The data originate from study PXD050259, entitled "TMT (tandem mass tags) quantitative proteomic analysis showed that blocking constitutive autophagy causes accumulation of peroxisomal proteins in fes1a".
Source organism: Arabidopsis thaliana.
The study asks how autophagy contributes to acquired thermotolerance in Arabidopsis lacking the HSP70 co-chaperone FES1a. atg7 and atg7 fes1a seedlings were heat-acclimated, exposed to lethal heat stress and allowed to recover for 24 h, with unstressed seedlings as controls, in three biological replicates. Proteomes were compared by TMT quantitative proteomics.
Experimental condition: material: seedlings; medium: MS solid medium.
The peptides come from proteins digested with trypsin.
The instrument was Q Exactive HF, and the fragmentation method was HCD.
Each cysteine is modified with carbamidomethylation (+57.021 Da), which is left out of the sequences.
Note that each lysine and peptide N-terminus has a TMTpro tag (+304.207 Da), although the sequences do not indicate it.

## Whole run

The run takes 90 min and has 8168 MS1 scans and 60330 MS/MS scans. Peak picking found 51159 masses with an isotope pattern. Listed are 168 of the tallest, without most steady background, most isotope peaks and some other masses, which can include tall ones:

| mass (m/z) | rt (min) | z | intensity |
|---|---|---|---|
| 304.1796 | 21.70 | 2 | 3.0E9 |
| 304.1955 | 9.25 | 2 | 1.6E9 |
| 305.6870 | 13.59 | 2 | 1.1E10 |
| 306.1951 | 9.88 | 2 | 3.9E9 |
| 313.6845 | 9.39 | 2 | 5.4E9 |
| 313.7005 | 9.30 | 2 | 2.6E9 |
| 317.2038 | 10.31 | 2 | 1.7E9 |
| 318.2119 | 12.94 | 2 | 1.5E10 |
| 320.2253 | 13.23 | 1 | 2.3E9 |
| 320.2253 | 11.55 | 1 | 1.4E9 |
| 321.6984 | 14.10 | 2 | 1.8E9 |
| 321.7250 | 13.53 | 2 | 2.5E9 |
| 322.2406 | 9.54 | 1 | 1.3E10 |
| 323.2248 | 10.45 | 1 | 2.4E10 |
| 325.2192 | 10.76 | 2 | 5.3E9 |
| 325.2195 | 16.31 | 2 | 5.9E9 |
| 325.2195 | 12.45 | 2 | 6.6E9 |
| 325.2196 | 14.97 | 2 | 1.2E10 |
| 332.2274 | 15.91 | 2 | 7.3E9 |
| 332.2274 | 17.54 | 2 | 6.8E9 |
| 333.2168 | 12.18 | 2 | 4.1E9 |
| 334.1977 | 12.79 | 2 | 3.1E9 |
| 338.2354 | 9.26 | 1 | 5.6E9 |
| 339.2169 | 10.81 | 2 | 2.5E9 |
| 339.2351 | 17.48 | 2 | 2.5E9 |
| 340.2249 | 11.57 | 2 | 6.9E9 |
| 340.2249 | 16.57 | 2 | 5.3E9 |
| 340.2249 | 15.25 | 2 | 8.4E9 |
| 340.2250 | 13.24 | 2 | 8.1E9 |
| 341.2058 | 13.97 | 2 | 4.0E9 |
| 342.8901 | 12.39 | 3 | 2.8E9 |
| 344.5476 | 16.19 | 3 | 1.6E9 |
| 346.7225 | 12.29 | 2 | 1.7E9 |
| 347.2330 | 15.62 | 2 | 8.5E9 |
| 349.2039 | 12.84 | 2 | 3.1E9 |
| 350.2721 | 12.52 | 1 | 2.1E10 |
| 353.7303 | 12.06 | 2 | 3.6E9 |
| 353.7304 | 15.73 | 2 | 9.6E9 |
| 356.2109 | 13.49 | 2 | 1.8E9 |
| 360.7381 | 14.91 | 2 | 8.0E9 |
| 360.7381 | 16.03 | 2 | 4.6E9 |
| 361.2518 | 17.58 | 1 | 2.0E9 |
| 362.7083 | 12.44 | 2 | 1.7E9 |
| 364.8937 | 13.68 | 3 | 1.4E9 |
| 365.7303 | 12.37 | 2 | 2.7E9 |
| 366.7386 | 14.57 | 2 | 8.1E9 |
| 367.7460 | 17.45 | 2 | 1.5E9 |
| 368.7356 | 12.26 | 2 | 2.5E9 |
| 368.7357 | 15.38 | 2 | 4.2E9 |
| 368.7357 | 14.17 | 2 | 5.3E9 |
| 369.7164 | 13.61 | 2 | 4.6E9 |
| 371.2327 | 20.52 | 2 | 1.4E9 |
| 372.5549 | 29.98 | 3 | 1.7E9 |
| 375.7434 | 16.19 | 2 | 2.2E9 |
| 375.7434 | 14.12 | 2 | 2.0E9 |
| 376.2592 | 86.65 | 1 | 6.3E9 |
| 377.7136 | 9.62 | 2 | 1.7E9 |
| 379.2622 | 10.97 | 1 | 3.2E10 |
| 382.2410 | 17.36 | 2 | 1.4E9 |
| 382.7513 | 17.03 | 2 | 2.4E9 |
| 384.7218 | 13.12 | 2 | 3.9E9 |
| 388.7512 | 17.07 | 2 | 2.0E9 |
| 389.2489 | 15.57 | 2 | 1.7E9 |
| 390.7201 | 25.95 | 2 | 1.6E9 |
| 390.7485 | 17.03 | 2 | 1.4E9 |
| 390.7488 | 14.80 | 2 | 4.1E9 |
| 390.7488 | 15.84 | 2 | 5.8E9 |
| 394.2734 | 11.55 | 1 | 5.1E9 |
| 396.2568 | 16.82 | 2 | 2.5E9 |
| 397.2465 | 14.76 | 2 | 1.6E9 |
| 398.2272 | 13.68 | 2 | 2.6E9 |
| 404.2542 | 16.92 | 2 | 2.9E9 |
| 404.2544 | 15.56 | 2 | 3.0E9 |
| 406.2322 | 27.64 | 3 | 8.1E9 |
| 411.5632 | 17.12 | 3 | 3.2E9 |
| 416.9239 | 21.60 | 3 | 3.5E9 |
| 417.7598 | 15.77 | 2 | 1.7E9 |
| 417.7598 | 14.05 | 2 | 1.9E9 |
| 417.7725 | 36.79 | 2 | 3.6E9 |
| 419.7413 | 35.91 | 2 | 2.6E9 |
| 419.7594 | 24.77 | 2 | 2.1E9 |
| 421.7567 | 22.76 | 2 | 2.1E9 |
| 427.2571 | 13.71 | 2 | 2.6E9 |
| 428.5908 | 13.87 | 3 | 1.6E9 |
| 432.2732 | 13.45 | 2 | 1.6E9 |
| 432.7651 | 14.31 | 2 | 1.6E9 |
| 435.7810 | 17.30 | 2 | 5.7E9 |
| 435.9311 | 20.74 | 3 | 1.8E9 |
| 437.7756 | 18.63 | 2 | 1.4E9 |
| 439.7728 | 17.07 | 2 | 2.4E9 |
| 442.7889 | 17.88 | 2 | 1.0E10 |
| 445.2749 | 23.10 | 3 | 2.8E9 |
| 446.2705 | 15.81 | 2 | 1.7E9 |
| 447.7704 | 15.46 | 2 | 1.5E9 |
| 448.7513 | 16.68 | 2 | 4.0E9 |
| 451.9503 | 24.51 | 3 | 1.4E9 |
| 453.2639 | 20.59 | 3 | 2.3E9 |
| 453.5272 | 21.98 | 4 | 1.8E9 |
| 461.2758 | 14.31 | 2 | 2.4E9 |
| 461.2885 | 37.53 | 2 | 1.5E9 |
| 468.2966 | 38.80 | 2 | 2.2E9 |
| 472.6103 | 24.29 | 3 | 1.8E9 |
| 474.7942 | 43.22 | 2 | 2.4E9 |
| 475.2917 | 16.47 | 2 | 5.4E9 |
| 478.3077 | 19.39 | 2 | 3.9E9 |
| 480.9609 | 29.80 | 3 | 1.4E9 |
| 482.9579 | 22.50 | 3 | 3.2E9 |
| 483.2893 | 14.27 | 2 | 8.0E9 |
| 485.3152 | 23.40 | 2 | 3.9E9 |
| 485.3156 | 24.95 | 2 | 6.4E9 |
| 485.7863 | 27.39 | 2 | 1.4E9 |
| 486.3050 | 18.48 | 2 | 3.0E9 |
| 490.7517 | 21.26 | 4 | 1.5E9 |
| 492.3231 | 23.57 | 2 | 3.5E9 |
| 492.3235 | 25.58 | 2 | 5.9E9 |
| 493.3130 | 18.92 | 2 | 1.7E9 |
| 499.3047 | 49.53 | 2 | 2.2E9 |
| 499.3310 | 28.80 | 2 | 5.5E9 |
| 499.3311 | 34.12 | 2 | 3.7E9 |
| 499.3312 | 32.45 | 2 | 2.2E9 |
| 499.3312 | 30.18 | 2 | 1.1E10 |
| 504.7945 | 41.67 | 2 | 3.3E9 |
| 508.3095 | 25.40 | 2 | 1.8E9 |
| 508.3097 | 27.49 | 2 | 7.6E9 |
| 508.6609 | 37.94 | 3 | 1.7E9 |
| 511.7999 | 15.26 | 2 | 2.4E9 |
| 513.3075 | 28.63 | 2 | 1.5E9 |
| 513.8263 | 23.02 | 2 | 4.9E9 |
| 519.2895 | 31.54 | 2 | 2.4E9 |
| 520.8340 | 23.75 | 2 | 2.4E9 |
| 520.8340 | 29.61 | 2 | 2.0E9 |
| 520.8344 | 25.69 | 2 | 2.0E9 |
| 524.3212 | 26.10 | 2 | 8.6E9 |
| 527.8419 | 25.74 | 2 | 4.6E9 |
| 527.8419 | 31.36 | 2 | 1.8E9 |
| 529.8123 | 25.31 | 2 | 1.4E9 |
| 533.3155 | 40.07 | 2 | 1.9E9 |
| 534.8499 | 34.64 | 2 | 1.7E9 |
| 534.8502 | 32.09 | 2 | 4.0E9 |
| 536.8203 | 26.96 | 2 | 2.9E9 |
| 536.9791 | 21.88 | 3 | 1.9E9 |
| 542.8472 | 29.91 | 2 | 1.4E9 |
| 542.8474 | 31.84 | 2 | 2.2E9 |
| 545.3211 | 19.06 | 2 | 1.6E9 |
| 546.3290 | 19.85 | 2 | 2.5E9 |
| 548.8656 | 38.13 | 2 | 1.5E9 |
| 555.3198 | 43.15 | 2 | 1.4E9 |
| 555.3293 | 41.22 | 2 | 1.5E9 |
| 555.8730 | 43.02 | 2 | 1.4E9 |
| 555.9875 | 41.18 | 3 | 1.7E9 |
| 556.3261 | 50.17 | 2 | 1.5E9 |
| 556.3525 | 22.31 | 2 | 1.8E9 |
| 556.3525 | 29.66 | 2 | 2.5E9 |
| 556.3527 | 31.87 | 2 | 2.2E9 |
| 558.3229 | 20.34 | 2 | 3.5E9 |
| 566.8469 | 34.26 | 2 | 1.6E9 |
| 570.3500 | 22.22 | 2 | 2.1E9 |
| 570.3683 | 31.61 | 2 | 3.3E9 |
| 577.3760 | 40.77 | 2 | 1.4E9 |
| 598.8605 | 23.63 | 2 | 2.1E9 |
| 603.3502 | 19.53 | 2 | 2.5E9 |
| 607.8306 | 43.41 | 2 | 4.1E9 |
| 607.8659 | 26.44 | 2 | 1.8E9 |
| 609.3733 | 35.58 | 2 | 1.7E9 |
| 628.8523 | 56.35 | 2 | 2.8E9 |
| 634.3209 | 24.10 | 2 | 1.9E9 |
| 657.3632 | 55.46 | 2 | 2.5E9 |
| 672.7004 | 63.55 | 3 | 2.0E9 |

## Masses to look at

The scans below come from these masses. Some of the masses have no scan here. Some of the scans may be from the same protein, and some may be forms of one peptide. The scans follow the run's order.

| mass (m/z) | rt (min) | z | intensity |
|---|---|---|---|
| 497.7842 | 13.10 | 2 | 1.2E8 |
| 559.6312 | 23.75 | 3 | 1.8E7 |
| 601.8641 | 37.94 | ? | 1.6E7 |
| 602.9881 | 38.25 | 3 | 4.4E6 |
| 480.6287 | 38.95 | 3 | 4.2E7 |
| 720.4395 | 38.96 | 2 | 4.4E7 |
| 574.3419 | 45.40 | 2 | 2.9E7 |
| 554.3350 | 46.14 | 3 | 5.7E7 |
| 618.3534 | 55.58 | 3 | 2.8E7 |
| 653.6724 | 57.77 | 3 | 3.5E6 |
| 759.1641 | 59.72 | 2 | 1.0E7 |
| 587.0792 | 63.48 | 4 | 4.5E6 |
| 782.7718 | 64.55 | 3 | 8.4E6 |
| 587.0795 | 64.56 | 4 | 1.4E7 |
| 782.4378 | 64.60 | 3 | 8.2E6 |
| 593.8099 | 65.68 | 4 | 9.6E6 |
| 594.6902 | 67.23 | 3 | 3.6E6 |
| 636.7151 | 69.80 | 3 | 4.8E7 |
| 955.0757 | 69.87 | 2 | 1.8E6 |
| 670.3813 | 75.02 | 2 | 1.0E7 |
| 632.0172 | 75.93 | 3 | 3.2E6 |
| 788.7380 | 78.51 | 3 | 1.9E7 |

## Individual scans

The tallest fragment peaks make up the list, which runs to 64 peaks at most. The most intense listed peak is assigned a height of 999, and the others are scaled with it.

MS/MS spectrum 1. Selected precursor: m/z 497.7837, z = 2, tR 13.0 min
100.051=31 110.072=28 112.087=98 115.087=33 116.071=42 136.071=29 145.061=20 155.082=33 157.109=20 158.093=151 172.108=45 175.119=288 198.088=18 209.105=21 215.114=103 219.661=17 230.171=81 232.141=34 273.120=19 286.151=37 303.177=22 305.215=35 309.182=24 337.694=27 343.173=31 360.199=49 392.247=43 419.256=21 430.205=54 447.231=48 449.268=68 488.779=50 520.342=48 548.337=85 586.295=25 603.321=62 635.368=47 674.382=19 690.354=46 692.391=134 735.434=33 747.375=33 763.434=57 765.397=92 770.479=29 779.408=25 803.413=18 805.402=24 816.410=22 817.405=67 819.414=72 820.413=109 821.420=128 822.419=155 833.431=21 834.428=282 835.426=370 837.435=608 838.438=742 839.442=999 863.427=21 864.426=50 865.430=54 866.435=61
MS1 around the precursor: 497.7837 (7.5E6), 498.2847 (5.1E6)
Labelled peaks: immonium R-17 at 112.09; y1-18 at 157.11; y1-17 at 158.09; y1 at 175.12; y2-17 at 215.11; y2 at 232.14; int SGAG at 273.12; y3-17 at 286.15; y3 at 303.18; tag ion at 305.22; y4-17 at 343.17; y4 at 360.20; b1 at 392.25; y5-17 at 430.21; y5 at 447.23; b2 at 449.27; precursor-18(2+) at 488.78; a3 at 520.34; b3 at 548.34; y7-17 at 586.30; y7 at 603.32; b4 at 635.37; b5-18 at 674.38; b5 at 692.39; a6 at 735.43; b6 at 763.43
Top candidate: SGVSGAGR
Conf.: 99%
Could also be: nothing close
Source protein: Probable N-acetyl-gamma-glutamyl-phosphate reductase, chloroplastic (At2g19940, Q93Z70)

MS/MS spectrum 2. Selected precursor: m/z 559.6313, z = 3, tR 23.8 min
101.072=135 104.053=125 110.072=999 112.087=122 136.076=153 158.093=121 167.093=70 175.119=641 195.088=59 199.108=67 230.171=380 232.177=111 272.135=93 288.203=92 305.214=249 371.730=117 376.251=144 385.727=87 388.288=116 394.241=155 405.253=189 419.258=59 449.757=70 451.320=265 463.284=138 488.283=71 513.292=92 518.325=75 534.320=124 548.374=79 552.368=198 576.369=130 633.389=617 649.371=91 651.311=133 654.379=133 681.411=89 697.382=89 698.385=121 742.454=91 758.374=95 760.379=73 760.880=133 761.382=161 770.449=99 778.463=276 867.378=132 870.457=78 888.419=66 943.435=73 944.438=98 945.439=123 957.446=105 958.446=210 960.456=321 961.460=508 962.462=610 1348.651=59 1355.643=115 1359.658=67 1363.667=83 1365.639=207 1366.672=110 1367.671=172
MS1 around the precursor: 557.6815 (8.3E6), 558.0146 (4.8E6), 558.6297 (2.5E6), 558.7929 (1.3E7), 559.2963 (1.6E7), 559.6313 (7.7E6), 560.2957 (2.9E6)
Labelled peaks: immonium M at 104.05; immonium R-17 at 112.09; y1-17 at 158.09; y1 at 175.12; tag ion at 305.21; b1 at 376.25; y4(2+) at 405.25; y6(2+) at 513.29; b3 at 651.31; b5 at 867.38
Top candidate: ACDTDMAKR at M+1
Conf.: 45%
Could also be: nothing close
Source protein: Delta-1-pyrroline-5-carboxylate synthase A (P5CSA, P54887), if the peptide is right

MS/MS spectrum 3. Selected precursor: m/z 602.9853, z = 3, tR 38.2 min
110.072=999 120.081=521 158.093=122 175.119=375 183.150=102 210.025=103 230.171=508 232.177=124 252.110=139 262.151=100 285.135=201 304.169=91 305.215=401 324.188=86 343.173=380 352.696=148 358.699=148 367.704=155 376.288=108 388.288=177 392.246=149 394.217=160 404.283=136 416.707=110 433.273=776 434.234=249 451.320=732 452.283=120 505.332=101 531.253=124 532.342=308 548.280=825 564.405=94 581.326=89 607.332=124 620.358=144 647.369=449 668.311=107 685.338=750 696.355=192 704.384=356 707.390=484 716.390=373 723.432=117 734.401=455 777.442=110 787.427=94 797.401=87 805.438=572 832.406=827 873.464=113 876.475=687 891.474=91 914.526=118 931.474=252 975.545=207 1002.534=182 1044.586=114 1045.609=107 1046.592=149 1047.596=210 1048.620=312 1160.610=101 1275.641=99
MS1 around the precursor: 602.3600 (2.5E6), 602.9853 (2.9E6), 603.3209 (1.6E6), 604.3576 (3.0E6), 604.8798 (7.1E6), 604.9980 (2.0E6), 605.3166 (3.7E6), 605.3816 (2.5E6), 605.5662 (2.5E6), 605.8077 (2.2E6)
Labelled peaks: immonium H at 110.07; immonium F at 120.08; y1-17 at 158.09; y1 at 175.12; int HN at 252.11; int FH at 285.14; tag ion at 305.22; y6(2+) at 343.17; y7(2+) at 416.71; b1 at 433.27; y4 at 434.23; y5-17 at 531.25; b2 at 532.34; y5 at 548.28; b3 at 647.37; y6-17 at 668.31; y6 at 685.34; b4-18 at 716.39; b4 at 734.40; a5 at 777.44; b5-18 at 787.43; b5 at 805.44; y7 at 832.41; b6 at 876.48; y8 at 931.47; b7 at 975.55
Top candidate: QVDSAAVFHNASTR
Conf.: 99%
Could also be: nothing close
Source protein: Delta-1-pyrroline-5-carboxylate synthase A (P5CSA, P54887) (or a close relative)

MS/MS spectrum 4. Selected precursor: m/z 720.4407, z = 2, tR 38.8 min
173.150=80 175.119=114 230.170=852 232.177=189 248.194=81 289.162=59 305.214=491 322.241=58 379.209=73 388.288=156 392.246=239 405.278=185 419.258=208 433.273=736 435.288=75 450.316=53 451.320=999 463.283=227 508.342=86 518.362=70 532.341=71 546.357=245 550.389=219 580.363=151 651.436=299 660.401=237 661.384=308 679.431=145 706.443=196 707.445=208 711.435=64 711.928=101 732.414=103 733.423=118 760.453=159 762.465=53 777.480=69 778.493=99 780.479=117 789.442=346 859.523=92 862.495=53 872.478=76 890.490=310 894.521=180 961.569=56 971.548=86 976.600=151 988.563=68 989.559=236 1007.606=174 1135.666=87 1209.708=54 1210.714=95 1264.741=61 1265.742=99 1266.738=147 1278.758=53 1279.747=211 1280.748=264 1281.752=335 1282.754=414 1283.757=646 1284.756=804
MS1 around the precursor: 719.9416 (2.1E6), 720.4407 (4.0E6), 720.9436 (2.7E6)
Labelled peaks: tag ion at 305.21; a1 at 405.28; b1 at 433.27; y1 at 451.32; a2 at 518.36; b2 at 546.36; y2 at 550.39; y3 at 651.44; b3 at 660.40; precursor-18(2+) at 711.44; precursor-17(2+) at 711.93; y4-18 at 762.47; y4 at 780.48; b4 at 789.44; a5 at 862.50; b5-18 at 872.48; b5 at 890.49; y5 at 894.52; a6 at 961.57; b6-18 at 971.55; b6 at 989.56; y6 at 1007.61
Top candidate: QLNETVK
Conf.: 99%
Could also be: nothing close
Source protein: Delta-1-pyrroline-5-carboxylate synthase A (P5CSA, P54887)

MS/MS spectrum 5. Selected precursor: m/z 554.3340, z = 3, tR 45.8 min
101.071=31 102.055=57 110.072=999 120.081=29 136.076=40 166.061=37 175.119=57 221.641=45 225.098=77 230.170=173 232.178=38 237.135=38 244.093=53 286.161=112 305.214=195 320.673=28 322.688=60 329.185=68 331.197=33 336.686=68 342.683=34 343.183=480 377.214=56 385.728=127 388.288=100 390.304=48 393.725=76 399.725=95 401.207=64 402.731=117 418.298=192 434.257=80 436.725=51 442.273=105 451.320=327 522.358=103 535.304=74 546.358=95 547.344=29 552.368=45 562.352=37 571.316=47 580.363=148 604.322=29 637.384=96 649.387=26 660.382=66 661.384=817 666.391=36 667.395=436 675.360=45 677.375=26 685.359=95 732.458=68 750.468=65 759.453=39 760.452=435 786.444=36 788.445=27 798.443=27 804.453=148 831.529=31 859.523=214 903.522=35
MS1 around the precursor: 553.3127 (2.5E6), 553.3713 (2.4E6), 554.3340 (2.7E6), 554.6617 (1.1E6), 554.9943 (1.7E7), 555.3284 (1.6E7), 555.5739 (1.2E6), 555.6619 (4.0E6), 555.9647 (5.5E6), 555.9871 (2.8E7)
Labelled peaks: immonium E at 102.06; immonium H at 110.07; b1(2+) at 221.64; b2(2+) at 286.16; tag ion at 305.21; b3(2+) at 343.18; b4(2+) at 399.73; b1 at 442.27; y1 at 451.32; y2 at 522.36; b2 at 571.32; y3 at 637.38; b3 at 685.36; y4-18 at 732.46; y4 at 750.47; b4 at 798.44
Top candidate: HENIIIDAK
Conf.: 99%
Could also be: nothing close
Source protein: Probable N-acetyl-gamma-glutamyl-phosphate reductase, chloroplastic (At2g19940, Q93Z70)
Probable co-eluting peptide: LQDVVHSEK, 3+, precursor 554.99. Ions: b2 at 546.36; y2 at 580.36; b3 at 661.38; y3 at 667.40; b4 at 760.45; y4 at 804.45; b5 at 859.52; y5 at 903.52

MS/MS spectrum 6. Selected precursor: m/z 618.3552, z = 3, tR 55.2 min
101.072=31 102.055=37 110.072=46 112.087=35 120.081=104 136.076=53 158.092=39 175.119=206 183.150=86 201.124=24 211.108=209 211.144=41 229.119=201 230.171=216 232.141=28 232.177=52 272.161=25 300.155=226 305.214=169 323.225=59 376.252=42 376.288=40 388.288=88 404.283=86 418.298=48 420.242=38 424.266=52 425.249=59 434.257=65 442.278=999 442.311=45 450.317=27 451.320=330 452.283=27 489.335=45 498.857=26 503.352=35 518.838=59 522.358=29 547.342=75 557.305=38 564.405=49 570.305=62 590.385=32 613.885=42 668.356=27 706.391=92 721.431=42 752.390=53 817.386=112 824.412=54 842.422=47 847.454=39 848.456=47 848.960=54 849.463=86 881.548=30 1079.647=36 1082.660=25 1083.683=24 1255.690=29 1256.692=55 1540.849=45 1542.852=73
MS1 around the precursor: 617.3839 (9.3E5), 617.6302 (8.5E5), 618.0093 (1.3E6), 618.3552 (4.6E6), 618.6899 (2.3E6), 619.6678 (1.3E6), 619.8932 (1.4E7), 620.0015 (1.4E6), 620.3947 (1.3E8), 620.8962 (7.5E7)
Labelled peaks: immonium E at 102.06; immonium R-17 at 112.09; y1-17 at 158.09; y1 at 175.12; y2 at 232.14; int LAD at 300.16; tag ion at 305.21; y4-18 at 424.27; y4-17 at 425.25; y4 at 442.28; b4(2+) at 518.84; y5 at 557.31; b7(2+) at 706.39; y7 at 817.39
Top candidate: KLADMEDPIGR
Conf.: 99%
Could also be: nothing close
Source protein: Delta-1-pyrroline-5-carboxylate synthase A (P5CSA, P54887)

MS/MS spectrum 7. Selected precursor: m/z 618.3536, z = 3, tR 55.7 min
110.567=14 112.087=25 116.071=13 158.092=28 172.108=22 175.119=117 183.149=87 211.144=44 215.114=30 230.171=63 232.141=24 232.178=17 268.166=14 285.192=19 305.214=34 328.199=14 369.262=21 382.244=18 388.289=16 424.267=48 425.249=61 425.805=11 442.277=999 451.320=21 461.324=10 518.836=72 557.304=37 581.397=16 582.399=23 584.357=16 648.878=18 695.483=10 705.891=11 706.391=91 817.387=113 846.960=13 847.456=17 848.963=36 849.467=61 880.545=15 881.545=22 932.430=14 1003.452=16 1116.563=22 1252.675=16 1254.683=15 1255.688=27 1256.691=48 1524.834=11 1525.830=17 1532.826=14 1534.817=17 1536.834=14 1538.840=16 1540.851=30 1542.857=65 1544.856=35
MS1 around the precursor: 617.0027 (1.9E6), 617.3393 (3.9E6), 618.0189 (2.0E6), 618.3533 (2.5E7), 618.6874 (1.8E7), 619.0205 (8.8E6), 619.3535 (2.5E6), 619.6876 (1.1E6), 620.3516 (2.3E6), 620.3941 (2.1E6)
The same precursor as scan 6. Shared peaks include scan 6's b4(2+), b7(2+), y1, y2, y4, y5 and y7.
Labelled peaks: immonium R-17 at 112.09; y1-17 at 158.09; y1 at 175.12; int PI-28 at 183.15; int PI at 211.14; y2-17 at 215.11; y2 at 232.14; int PIG at 268.17; tag ion at 305.21; y3-17 at 328.20; b1(2+) at 369.26; y4-18 at 424.27; y4-17 at 425.25; b2(2+) at 425.81; y4 at 442.28; b3(2+) at 461.32; b4(2+) at 518.84; y5 at 557.30; b5(2+) at 584.36; b6(2+) at 648.88; b7(2+) at 706.39; y7 at 817.39; y9 at 1003.45
Top candidate: KLADMEDPIGR
Conf.: 99%
Could also be: nothing close
Source protein: Delta-1-pyrroline-5-carboxylate synthase A (P5CSA, P54887)

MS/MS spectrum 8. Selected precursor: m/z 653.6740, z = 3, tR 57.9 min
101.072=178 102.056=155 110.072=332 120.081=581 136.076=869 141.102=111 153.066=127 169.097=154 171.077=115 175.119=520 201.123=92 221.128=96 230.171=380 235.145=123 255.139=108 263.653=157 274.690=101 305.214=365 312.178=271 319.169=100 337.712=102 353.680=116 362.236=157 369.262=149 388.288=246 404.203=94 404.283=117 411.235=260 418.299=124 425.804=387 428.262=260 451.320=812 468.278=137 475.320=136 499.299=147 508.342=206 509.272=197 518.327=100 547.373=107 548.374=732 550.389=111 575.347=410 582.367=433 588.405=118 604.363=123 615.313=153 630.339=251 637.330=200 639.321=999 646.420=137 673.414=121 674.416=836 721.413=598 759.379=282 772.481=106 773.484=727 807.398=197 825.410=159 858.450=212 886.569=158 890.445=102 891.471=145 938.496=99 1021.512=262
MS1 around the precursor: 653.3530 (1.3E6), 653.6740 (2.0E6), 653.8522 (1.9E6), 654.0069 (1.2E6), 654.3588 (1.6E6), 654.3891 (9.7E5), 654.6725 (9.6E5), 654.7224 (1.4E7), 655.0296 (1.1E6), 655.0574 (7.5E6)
Labelled peaks: immonium Q at 101.07; immonium E at 102.06; immonium Y at 136.08; y1 at 175.12; tag ion at 305.21; b1 at 362.24; y4-17 at 411.24; y4 at 428.26; y5 at 499.30; b2 at 509.27; y6 at 630.34; b3 at 637.33; y7 at 759.38; b5-18 at 807.40; b5 at 825.41; y8 at 858.45; b6 at 938.50; y9 at 1021.51
Top candidate: GM[Oxidation]QSTIYVEMAPGVR
Conf.: 99%
Could also be: nothing close
Source protein: Probable N-acetyl-gamma-glutamyl-phosphate reductase, chloroplastic (At2g19940, Q93Z70)

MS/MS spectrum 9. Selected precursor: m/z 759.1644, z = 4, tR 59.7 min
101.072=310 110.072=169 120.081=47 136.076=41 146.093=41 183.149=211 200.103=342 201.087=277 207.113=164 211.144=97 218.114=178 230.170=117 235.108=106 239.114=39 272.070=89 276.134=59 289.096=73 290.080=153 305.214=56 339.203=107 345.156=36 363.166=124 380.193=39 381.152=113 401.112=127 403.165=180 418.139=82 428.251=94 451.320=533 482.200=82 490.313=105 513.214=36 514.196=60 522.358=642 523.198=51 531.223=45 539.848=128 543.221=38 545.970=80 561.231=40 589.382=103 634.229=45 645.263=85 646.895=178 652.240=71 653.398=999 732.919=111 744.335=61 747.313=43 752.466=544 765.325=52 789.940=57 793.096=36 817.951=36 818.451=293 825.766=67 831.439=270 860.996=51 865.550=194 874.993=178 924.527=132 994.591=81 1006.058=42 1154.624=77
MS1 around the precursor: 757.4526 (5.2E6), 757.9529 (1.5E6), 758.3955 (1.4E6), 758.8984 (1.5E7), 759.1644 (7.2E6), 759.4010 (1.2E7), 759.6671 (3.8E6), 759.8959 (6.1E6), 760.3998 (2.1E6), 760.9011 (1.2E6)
Labelled peaks: immonium Q at 101.07; immonium H at 110.07; immonium Y at 136.08; y2-18 at 200.10; y2-17 at 201.09; y2 at 218.11; tag ion at 305.21; int PIQ at 339.20; int HQD at 381.15; y4 at 428.25; int THQD at 482.20; b4(2+) at 490.31; b5(2+) at 539.85; b6(2+) at 589.38; b7(2+) at 646.90; b9(2+) at 732.92; b10(2+) at 789.94; b17(3+) at 793.10; b11(2+) at 818.45; b18(3+) at 831.44; b12(2+) at 874.99; b13(2+) at 924.53; b14(2+) at 1006.06
Top candidate: GKGQVVDGDNGIVYTHQDIPIQA at M+1
Conf.: 98%
Could also be: nothing close
Source protein: Delta-1-pyrroline-5-carboxylate synthase A (P5CSA, P54887)

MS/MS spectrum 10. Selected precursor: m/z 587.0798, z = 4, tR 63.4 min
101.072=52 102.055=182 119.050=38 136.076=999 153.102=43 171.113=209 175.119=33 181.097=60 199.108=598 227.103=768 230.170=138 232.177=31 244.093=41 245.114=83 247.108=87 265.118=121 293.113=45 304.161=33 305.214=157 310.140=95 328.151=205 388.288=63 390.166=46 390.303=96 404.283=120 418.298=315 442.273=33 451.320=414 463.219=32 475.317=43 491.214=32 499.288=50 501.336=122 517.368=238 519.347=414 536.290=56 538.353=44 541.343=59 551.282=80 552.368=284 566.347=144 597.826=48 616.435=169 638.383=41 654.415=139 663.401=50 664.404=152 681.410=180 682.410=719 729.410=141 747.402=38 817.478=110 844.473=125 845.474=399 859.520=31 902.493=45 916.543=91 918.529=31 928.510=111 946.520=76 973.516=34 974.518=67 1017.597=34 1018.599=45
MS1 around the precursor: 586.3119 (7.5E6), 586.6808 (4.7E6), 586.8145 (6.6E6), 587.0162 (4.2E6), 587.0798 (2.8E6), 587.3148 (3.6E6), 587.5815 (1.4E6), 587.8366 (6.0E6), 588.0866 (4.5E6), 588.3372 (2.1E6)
Labelled peaks: immonium Q at 101.07; immonium E at 102.06; tag ion at 305.21; b1 at 442.27; y1 at 451.32; y2 at 538.35; b2 at 541.34; b8(2+) at 597.83
Top candidate: HVPEIEQGLSDVAQSK
Conf.: 90%
Could also be: nothing close
Source protein: Probable N-acetyl-gamma-glutamyl-phosphate reductase, chloroplastic (At2g19940, Q93Z70)

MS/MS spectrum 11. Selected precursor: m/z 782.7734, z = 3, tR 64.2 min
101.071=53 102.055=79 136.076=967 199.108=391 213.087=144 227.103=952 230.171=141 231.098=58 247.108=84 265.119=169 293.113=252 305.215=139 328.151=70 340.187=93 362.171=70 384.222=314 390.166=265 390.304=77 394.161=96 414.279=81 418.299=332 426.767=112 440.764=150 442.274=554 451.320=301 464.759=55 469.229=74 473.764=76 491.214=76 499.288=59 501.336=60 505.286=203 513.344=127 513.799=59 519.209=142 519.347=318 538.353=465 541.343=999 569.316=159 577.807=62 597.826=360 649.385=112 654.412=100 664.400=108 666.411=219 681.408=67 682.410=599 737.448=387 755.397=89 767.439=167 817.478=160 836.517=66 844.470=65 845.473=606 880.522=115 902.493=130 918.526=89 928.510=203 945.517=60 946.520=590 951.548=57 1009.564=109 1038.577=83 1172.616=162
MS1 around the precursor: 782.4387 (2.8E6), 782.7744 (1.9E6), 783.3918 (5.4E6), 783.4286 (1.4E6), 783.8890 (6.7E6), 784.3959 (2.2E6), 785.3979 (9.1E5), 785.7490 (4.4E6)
Labelled peaks: immonium Q at 101.07; immonium E at 102.06; tag ion at 305.22; int PEI at 340.19; b4(2+) at 384.22; a1 at 414.28; b5(2+) at 440.76; b1 at 442.27; y1 at 451.32; int PEIE at 469.23; b6(2+) at 505.29; a2 at 513.34; y2 at 538.35; b2 at 541.34; b7(2+) at 569.32; b8(2+) at 597.83; y3-17 at 649.39; y3 at 666.41; y4 at 737.45; b11(2+) at 755.40; b4 at 767.44; y5 at 836.52; b5 at 880.52; y6 at 951.55; b6 at 1009.56; y7 at 1038.58
Top candidate: HVPEIEQGLSDVAQSK at M+1
Conf.: 99%
Could also be: nothing close
Source protein: Probable N-acetyl-gamma-glutamyl-phosphate reductase, chloroplastic (At2g19940, Q93Z70)

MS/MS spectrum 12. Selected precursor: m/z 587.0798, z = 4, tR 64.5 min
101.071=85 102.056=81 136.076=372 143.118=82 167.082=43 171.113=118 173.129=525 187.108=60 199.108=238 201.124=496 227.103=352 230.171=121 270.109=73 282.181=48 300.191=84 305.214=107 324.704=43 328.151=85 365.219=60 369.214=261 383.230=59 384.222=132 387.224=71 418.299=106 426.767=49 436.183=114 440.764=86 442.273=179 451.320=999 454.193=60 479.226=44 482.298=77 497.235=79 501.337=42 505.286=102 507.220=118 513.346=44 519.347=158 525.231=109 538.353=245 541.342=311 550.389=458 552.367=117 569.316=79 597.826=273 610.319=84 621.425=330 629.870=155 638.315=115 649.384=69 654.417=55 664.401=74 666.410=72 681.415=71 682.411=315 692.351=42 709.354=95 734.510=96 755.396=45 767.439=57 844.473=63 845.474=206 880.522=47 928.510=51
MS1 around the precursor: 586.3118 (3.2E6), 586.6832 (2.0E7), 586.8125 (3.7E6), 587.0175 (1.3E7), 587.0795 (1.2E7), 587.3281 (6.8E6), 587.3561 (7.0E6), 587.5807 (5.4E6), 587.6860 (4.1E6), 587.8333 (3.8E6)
The same precursor as scan 10. Shared peaks include scan 10's b1, b2, b8(2+), y1 and y2.
Labelled peaks: immonium Q at 101.07; immonium E at 102.06; tag ion at 305.21; y3-18(2+) at 324.70; b4(2+) at 384.22; b5(2+) at 440.76; b1 at 442.27; y1 at 451.32; b6(2+) at 505.29; a2 at 513.35; y2 at 538.35; b2 at 541.34; b7(2+) at 569.32; b8(2+) at 597.83; y3-17 at 649.38; y3 at 666.41; b11(2+) at 755.40; b4 at 767.44; b5 at 880.52
Top candidate: HVPEIEQGLSDVAQSK
Conf.: 99%
Could also be: nothing close
Source protein: Probable N-acetyl-gamma-glutamyl-phosphate reductase, chloroplastic (At2g19940, Q93Z70)

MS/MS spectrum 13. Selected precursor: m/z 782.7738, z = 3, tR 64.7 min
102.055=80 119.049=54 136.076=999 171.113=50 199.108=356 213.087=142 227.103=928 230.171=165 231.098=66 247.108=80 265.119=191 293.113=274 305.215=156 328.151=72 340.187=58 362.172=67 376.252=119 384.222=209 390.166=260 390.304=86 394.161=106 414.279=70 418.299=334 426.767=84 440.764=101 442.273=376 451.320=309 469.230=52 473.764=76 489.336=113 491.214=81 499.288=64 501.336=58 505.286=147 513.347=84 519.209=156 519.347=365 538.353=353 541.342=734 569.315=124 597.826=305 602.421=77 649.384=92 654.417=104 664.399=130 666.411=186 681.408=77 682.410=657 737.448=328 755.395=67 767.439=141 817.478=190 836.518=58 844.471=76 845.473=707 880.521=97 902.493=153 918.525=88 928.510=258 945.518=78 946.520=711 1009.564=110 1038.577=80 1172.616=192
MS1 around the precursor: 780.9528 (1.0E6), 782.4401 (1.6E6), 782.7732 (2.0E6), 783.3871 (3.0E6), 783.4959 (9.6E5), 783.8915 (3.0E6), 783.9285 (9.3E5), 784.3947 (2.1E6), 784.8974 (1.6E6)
Labelled peaks: immonium E at 102.06; tag ion at 305.22; int PEI at 340.19; b4(2+) at 384.22; a1 at 414.28; b5(2+) at 440.76; b1 at 442.27; y1 at 451.32; int PEIE at 469.23; b6(2+) at 505.29; a2 at 513.35; y2 at 538.35; b2 at 541.34; b7(2+) at 569.32; b8(2+) at 597.83; y3-17 at 649.38; y3 at 666.41; y4 at 737.45; b11(2+) at 755.40; b4 at 767.44; y5 at 836.52; b5 at 880.52; b6 at 1009.56; y7 at 1038.58
Top candidate: HVPEIEQGLSDVAQSK at M+1
Conf.: 99%
Could also be: nothing close
Source protein: Probable N-acetyl-gamma-glutamyl-phosphate reductase, chloroplastic (At2g19940, Q93Z70)

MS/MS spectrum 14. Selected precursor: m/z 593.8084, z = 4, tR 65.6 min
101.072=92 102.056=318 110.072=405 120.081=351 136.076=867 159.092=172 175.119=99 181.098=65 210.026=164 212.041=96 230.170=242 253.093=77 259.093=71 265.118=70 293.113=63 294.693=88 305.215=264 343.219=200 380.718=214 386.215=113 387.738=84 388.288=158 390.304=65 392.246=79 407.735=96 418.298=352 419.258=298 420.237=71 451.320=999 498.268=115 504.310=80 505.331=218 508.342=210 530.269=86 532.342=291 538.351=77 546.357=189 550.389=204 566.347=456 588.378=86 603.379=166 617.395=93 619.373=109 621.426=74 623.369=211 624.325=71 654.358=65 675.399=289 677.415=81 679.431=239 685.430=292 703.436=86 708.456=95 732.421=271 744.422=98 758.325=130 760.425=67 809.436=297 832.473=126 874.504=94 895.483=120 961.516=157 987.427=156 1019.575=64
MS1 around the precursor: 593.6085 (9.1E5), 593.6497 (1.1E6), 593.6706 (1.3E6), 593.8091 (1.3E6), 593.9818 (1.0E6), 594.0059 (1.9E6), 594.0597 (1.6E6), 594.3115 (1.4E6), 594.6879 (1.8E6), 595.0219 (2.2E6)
Labelled peaks: immonium Q at 101.07; immonium E at 102.06; immonium H at 110.07; immonium Y at 136.08; immonium W at 159.09; y2(2+) at 294.69; tag ion at 305.22; y3(2+) at 343.22; b1 at 419.26; y1 at 451.32; b2 at 532.34; y2 at 588.38; b3 at 603.38; y3 at 685.43; b4 at 732.42; b5 at 895.48
Top candidate: NIAEYEEWYGQPHK
Conf.: 99%
Could also be: nothing close
Source protein: Probable N-acetyl-gamma-glutamyl-phosphate reductase, chloroplastic (At2g19940, Q93Z70)

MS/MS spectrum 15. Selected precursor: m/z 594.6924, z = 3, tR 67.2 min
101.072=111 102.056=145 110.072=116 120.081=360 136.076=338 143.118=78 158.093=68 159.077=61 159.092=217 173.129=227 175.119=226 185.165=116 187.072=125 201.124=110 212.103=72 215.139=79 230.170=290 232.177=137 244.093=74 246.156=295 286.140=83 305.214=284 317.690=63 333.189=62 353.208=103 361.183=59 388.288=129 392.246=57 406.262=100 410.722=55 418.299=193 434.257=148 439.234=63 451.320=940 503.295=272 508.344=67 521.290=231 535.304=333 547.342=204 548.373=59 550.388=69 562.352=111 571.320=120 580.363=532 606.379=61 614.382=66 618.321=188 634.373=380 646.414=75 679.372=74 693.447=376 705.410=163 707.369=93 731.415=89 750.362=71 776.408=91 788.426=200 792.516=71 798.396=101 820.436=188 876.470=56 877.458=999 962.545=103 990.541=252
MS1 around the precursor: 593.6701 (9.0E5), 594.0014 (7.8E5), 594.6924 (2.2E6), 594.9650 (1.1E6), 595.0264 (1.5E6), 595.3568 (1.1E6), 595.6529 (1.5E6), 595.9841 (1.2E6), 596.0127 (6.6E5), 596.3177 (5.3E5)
Labelled peaks: immonium E at 102.06; int ADG at 244.09; int VAD at 286.14; tag ion at 305.21; b1 at 406.26; y1 at 451.32; b2 at 535.30; y2-18 at 562.35; y2 at 580.36; a3 at 606.38; b3 at 634.37; y3 at 693.45; b4 at 705.41; y4 at 792.52; b5 at 820.44; b6 at 877.46; a7 at 962.55; b7 at 990.54
Top candidate: TEVADGLVLEK
Conf.: 90%
Could also be: nothing close
Source protein: Delta-1-pyrroline-5-carboxylate synthase A (P5CSA, P54887)

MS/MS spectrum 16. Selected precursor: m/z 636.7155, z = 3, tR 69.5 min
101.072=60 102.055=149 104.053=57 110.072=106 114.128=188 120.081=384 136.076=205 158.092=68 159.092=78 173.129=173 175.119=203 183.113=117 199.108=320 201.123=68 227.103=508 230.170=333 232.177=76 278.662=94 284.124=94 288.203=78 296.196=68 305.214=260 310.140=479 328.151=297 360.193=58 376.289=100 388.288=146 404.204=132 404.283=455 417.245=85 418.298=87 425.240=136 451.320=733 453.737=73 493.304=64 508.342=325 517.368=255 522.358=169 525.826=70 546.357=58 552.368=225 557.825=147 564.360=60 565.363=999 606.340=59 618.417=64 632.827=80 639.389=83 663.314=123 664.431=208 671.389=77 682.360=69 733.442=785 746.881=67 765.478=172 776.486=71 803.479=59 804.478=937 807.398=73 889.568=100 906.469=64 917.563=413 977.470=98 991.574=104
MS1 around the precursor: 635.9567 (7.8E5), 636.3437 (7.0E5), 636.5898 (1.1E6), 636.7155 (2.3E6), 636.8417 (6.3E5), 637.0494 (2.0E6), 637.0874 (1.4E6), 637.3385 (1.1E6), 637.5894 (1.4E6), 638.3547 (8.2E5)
Labelled peaks: immonium E at 102.06; int TV-28 at 173.13; int TV-18 at 183.11; int PE-28 at 199.11; int TV at 201.12; int PE at 227.10; tag ion at 305.21; int PET-18 at 310.14; int PET at 328.15; a1 at 376.29; b1 at 404.28; y1 at 451.32; y2 at 508.34; b2 at 517.37; y3 at 565.36; b3 at 618.42; y4 at 664.43; b4 at 733.44; y5 at 765.48; a5 at 776.49; b5 at 804.48; a6 at 889.57; b6 at 917.56; y7 at 991.57
Top candidate: VITDAIPETVGGK
Conf.: 99%
Could also be: nothing close
Source protein: Delta-1-pyrroline-5-carboxylate synthase A (P5CSA, P54887) (or a close relative)

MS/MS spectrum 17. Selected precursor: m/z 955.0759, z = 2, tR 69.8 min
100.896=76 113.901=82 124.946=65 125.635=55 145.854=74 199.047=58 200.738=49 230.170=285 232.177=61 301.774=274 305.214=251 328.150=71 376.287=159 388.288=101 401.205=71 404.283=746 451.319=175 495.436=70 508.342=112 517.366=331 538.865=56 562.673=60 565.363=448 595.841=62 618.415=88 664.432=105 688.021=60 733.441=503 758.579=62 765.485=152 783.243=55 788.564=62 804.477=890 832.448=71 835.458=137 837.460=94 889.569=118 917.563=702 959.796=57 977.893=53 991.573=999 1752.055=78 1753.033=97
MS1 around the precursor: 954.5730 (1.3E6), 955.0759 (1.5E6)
Labelled peaks: tag ion at 305.21; int PET at 328.15; a1 at 376.29; int ITDA at 401.21; b1 at 404.28; y1 at 451.32; y2 at 508.34; b2 at 517.37; y3 at 565.36; b3 at 618.42; y4 at 664.43; b4 at 733.44; y5 at 765.49; b5 at 804.48; a6 at 889.57; b6 at 917.56; y7 at 991.57
Top candidate: VITDAIPETVGGK at M+1
Conf.: 99%
Could also be: nothing close
Source protein: Delta-1-pyrroline-5-carboxylate synthase A (P5CSA, P54887) (or a close relative)

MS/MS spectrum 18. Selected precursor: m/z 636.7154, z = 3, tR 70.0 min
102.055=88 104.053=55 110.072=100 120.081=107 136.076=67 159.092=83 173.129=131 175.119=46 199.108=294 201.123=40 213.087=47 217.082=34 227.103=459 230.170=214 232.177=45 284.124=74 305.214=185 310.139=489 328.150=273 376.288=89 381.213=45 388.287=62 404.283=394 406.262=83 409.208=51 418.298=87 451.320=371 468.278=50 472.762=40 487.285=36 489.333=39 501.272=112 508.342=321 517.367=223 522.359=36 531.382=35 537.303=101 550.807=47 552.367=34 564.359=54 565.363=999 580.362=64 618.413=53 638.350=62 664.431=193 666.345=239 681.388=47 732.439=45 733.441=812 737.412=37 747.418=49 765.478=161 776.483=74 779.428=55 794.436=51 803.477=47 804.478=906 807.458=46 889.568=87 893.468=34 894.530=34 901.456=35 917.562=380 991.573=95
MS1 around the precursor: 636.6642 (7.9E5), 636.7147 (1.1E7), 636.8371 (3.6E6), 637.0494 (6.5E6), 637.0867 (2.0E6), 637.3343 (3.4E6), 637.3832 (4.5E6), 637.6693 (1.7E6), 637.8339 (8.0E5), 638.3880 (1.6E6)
The same precursor as scan 16. Recurring here: that scan's b5, b6, y1, y2, y3, y4, y5 and y7.
Labelled peaks: immonium E at 102.06; int TV-28 at 173.13; int PE-28 at 199.11; int TV at 201.12; int TD at 217.08; int PE at 227.10; tag ion at 305.21; int PET-18 at 310.14; int PET at 328.15; a1 at 376.29; b1 at 404.28; y1 at 451.32; y7-18(2+) at 487.29; y2 at 508.34; b2 at 517.37; y3 at 565.36; b3 at 618.41; y4 at 664.43; b4 at 733.44; y5 at 765.48; a5 at 776.48; b5 at 804.48; a6 at 889.57; b6 at 917.56; y7 at 991.57
Top candidate: VITDAIPETVGGK
Conf.: 99%
Could also be: nothing close
Source protein: Delta-1-pyrroline-5-carboxylate synthase A (P5CSA, P54887) (or a close relative)

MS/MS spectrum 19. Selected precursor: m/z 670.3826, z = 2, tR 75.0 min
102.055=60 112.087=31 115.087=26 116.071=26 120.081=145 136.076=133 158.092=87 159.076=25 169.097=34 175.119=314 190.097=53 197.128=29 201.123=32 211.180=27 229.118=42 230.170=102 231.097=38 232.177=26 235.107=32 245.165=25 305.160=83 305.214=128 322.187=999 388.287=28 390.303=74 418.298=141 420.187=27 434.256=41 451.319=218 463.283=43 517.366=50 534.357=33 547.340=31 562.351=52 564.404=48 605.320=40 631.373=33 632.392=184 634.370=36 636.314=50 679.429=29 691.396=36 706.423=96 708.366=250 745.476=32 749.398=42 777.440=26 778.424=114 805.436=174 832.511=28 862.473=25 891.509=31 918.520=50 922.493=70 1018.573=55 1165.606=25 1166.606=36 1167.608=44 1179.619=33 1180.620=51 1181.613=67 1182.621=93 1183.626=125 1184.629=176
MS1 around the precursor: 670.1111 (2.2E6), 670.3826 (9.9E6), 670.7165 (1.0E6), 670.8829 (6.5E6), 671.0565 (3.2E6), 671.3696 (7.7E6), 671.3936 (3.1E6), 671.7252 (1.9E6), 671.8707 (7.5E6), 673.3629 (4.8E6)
Labelled peaks: immonium R-17 at 112.09; immonium F at 120.08; y1-17 at 158.09; int SA at 159.08; y1 at 175.12; int LS at 201.12; int DL at 229.12; y2-17 at 305.16; tag ion at 305.21; y2 at 322.19; a1 at 390.30; b1 at 418.30; y3-17 at 420.19; b2 at 517.37; b3 at 632.39; y6 at 708.37; b4 at 745.48; b5 at 832.51; b7 at 1018.57
Top candidate: IVDLSADFR
Conf.: 99%
Could also be: nothing close
Source protein: Probable N-acetyl-gamma-glutamyl-phosphate reductase, chloroplastic (At2g19940, Q93Z70)
Probable co-eluting peptide: ELSGNLLTEADLK, 3+, precursor 671.06. Ions: y1 at 451.32; b2 at 547.34; y2 at 564.40; b3 at 634.37; y3 at 679.43; b4 at 691.40; b5 at 805.44; b6 at 918.52

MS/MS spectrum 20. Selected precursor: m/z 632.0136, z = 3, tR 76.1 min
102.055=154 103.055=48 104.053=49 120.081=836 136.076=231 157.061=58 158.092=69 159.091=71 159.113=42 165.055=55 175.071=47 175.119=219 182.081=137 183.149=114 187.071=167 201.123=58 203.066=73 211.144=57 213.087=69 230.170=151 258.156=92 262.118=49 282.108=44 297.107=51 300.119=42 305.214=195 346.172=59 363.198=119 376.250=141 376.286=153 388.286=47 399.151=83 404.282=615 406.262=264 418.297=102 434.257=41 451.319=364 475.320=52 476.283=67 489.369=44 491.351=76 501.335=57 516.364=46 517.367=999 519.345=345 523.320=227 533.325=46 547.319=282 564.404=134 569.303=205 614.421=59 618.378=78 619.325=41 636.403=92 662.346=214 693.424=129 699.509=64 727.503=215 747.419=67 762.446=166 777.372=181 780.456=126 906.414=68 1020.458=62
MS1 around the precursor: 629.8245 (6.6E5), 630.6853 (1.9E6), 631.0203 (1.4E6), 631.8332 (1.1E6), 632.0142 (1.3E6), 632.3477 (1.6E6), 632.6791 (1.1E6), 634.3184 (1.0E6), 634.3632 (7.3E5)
Labelled peaks: immonium E at 102.06; immonium F at 120.08; y1-17 at 158.09; y1 at 175.12; int IP-28 at 183.15; int DA at 187.07; int IS at 201.12; int IP at 211.14; y2-18 at 258.16; int FN at 262.12; tag ion at 305.21; y3-17 at 346.17; y3 at 363.20; a1 at 376.29; b1 at 404.28; y4 at 476.28; a2 at 489.37; b2 at 517.37; y5 at 547.32; b3 at 614.42; y6 at 662.35; a4 at 699.51; b4 at 727.50; y7 at 777.37; y8 at 906.41; y9 at 1020.46
Top candidate: VIPIFNEN[Deamidated]DAISTR
Conf.: 99%
Could also be: nothing close
Source protein: Delta-1-pyrroline-5-carboxylate synthase A (P5CSA, P54887)

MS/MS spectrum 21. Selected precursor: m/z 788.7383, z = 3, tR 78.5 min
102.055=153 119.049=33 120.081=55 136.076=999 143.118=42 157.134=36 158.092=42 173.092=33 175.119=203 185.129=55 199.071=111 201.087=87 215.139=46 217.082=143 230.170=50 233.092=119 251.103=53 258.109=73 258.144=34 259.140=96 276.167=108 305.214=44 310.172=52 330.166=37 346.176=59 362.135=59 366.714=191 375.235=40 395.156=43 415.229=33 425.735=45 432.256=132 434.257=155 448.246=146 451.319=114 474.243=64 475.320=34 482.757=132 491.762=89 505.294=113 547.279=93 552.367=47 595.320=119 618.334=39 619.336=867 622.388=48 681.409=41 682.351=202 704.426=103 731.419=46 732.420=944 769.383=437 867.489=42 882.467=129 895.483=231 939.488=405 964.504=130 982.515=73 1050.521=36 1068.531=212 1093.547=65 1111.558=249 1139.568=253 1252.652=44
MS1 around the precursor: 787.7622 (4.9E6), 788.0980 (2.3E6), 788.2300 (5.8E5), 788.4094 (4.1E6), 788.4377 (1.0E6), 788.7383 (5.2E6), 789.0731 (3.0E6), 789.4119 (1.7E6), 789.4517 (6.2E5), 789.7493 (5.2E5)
Labelled peaks: immonium E at 102.06; immonium Y at 136.08; int IA-28 at 157.13; y1-17 at 158.09; int AE-28 at 173.09; y1 at 175.12; int IA at 185.13; int SE-18 at 199.07; int AE at 201.09; int SE at 217.08; int YS-18 at 233.09; int YS at 251.10; int AEG at 258.11; int GIS at 258.14; y2-17 at 259.14; y2 at 276.17; tag ion at 305.21; int SEI at 330.17; y3 at 375.24; int SSYG at 395.16; y4-17 at 415.23; y4 at 432.26; b1 at 434.26; b2 at 505.29; y5 at 595.32; b3 at 619.34; y6 at 682.35; a4 at 704.43; b4 at 732.42; y7 at 769.38; a5 at 867.49; y8 at 882.47; b5 at 895.48; y9 at 939.49; b6-18 at 964.50; b6 at 982.52; y10-18 at 1050.52; y10 at 1068.53; b7-18 at 1093.55; b7 at 1111.56; y11 at 1139.57; y12 at 1252.65
Top candidate: EANLYSEIAEGISSYGVTR at M+1
Conf.: 99%
Could also be: nothing close
Source protein: Probable N-acetyl-gamma-glutamyl-phosphate reductase, chloroplastic (At2g19940, Q93Z70)

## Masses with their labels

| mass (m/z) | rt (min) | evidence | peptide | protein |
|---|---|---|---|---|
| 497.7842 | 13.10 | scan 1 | SGVSGAGR | At2g19940 |
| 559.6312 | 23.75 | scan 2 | ACDTDMAKR at M+1 (only a guess) | P5CSA, if the peptide is right |
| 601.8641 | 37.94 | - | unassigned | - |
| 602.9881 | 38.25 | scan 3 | QVDSAAVFHNASTR | P5CSA (or a close relative) |
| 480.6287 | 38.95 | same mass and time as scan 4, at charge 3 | QLNETVK | P5CSA |
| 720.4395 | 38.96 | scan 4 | QLNETVK | P5CSA |
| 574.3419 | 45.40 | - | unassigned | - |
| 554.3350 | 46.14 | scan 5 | HENIIIDAK | At2g19940 |
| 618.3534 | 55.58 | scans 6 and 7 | KLADMEDPIGR | P5CSA |
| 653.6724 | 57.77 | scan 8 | GM[Oxidation]QSTIYVEMAPGVR | At2g19940 |
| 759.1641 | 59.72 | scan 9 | GKGQVVDGDNGIVYTHQDIPIQA at M+1 | P5CSA |
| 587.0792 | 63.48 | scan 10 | HVPEIEQGLSDVAQSK | At2g19940 |
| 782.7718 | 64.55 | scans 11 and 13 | HVPEIEQGLSDVAQSK at M+1 | At2g19940 |
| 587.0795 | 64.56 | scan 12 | HVPEIEQGLSDVAQSK | At2g19940 |
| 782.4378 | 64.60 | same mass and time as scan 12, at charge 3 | HVPEIEQGLSDVAQSK | At2g19940 |
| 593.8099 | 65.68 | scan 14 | NIAEYEEWYGQPHK | At2g19940 |
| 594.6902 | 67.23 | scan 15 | TEVADGLVLEK | P5CSA |
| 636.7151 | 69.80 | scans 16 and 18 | VITDAIPETVGGK | P5CSA (or a close relative) |
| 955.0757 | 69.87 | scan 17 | VITDAIPETVGGK at M+1 | P5CSA (or a close relative) |
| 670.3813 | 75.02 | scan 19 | IVDLSADFR | At2g19940 |
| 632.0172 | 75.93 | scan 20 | VIPIFNEN[Deamidated]DAISTR | P5CSA |
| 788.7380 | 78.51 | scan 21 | EANLYSEIAEGISSYGVTR at M+1 | At2g19940 |

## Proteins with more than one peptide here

- Scans 1, 5, 8, 10, 11, 12, 13, 14, 19 and 21: 7 peptides of Probable N-acetyl-gamma-glutamyl-phosphate reductase, chloroplastic (At2g19940, Q93Z70). These scans cover residues 150-158, 161-174, 225-241, 245-263, 266-281 and 296-310 of its 401 residues.
- Scans 3, 4, 6, 7, 9, 15, 16, 17, 18 and 20: 7 peptides of Delta-1-pyrroline-5-carboxylate synthase A (P5CSA, P54887). These scans cover residues 136-142, 149-162, 375-385, 390-400, 451-463, 642-655 and 695-717 of its 717 residues. 2 of the peptides could also come from a close relative. Scan 2 may belong here too.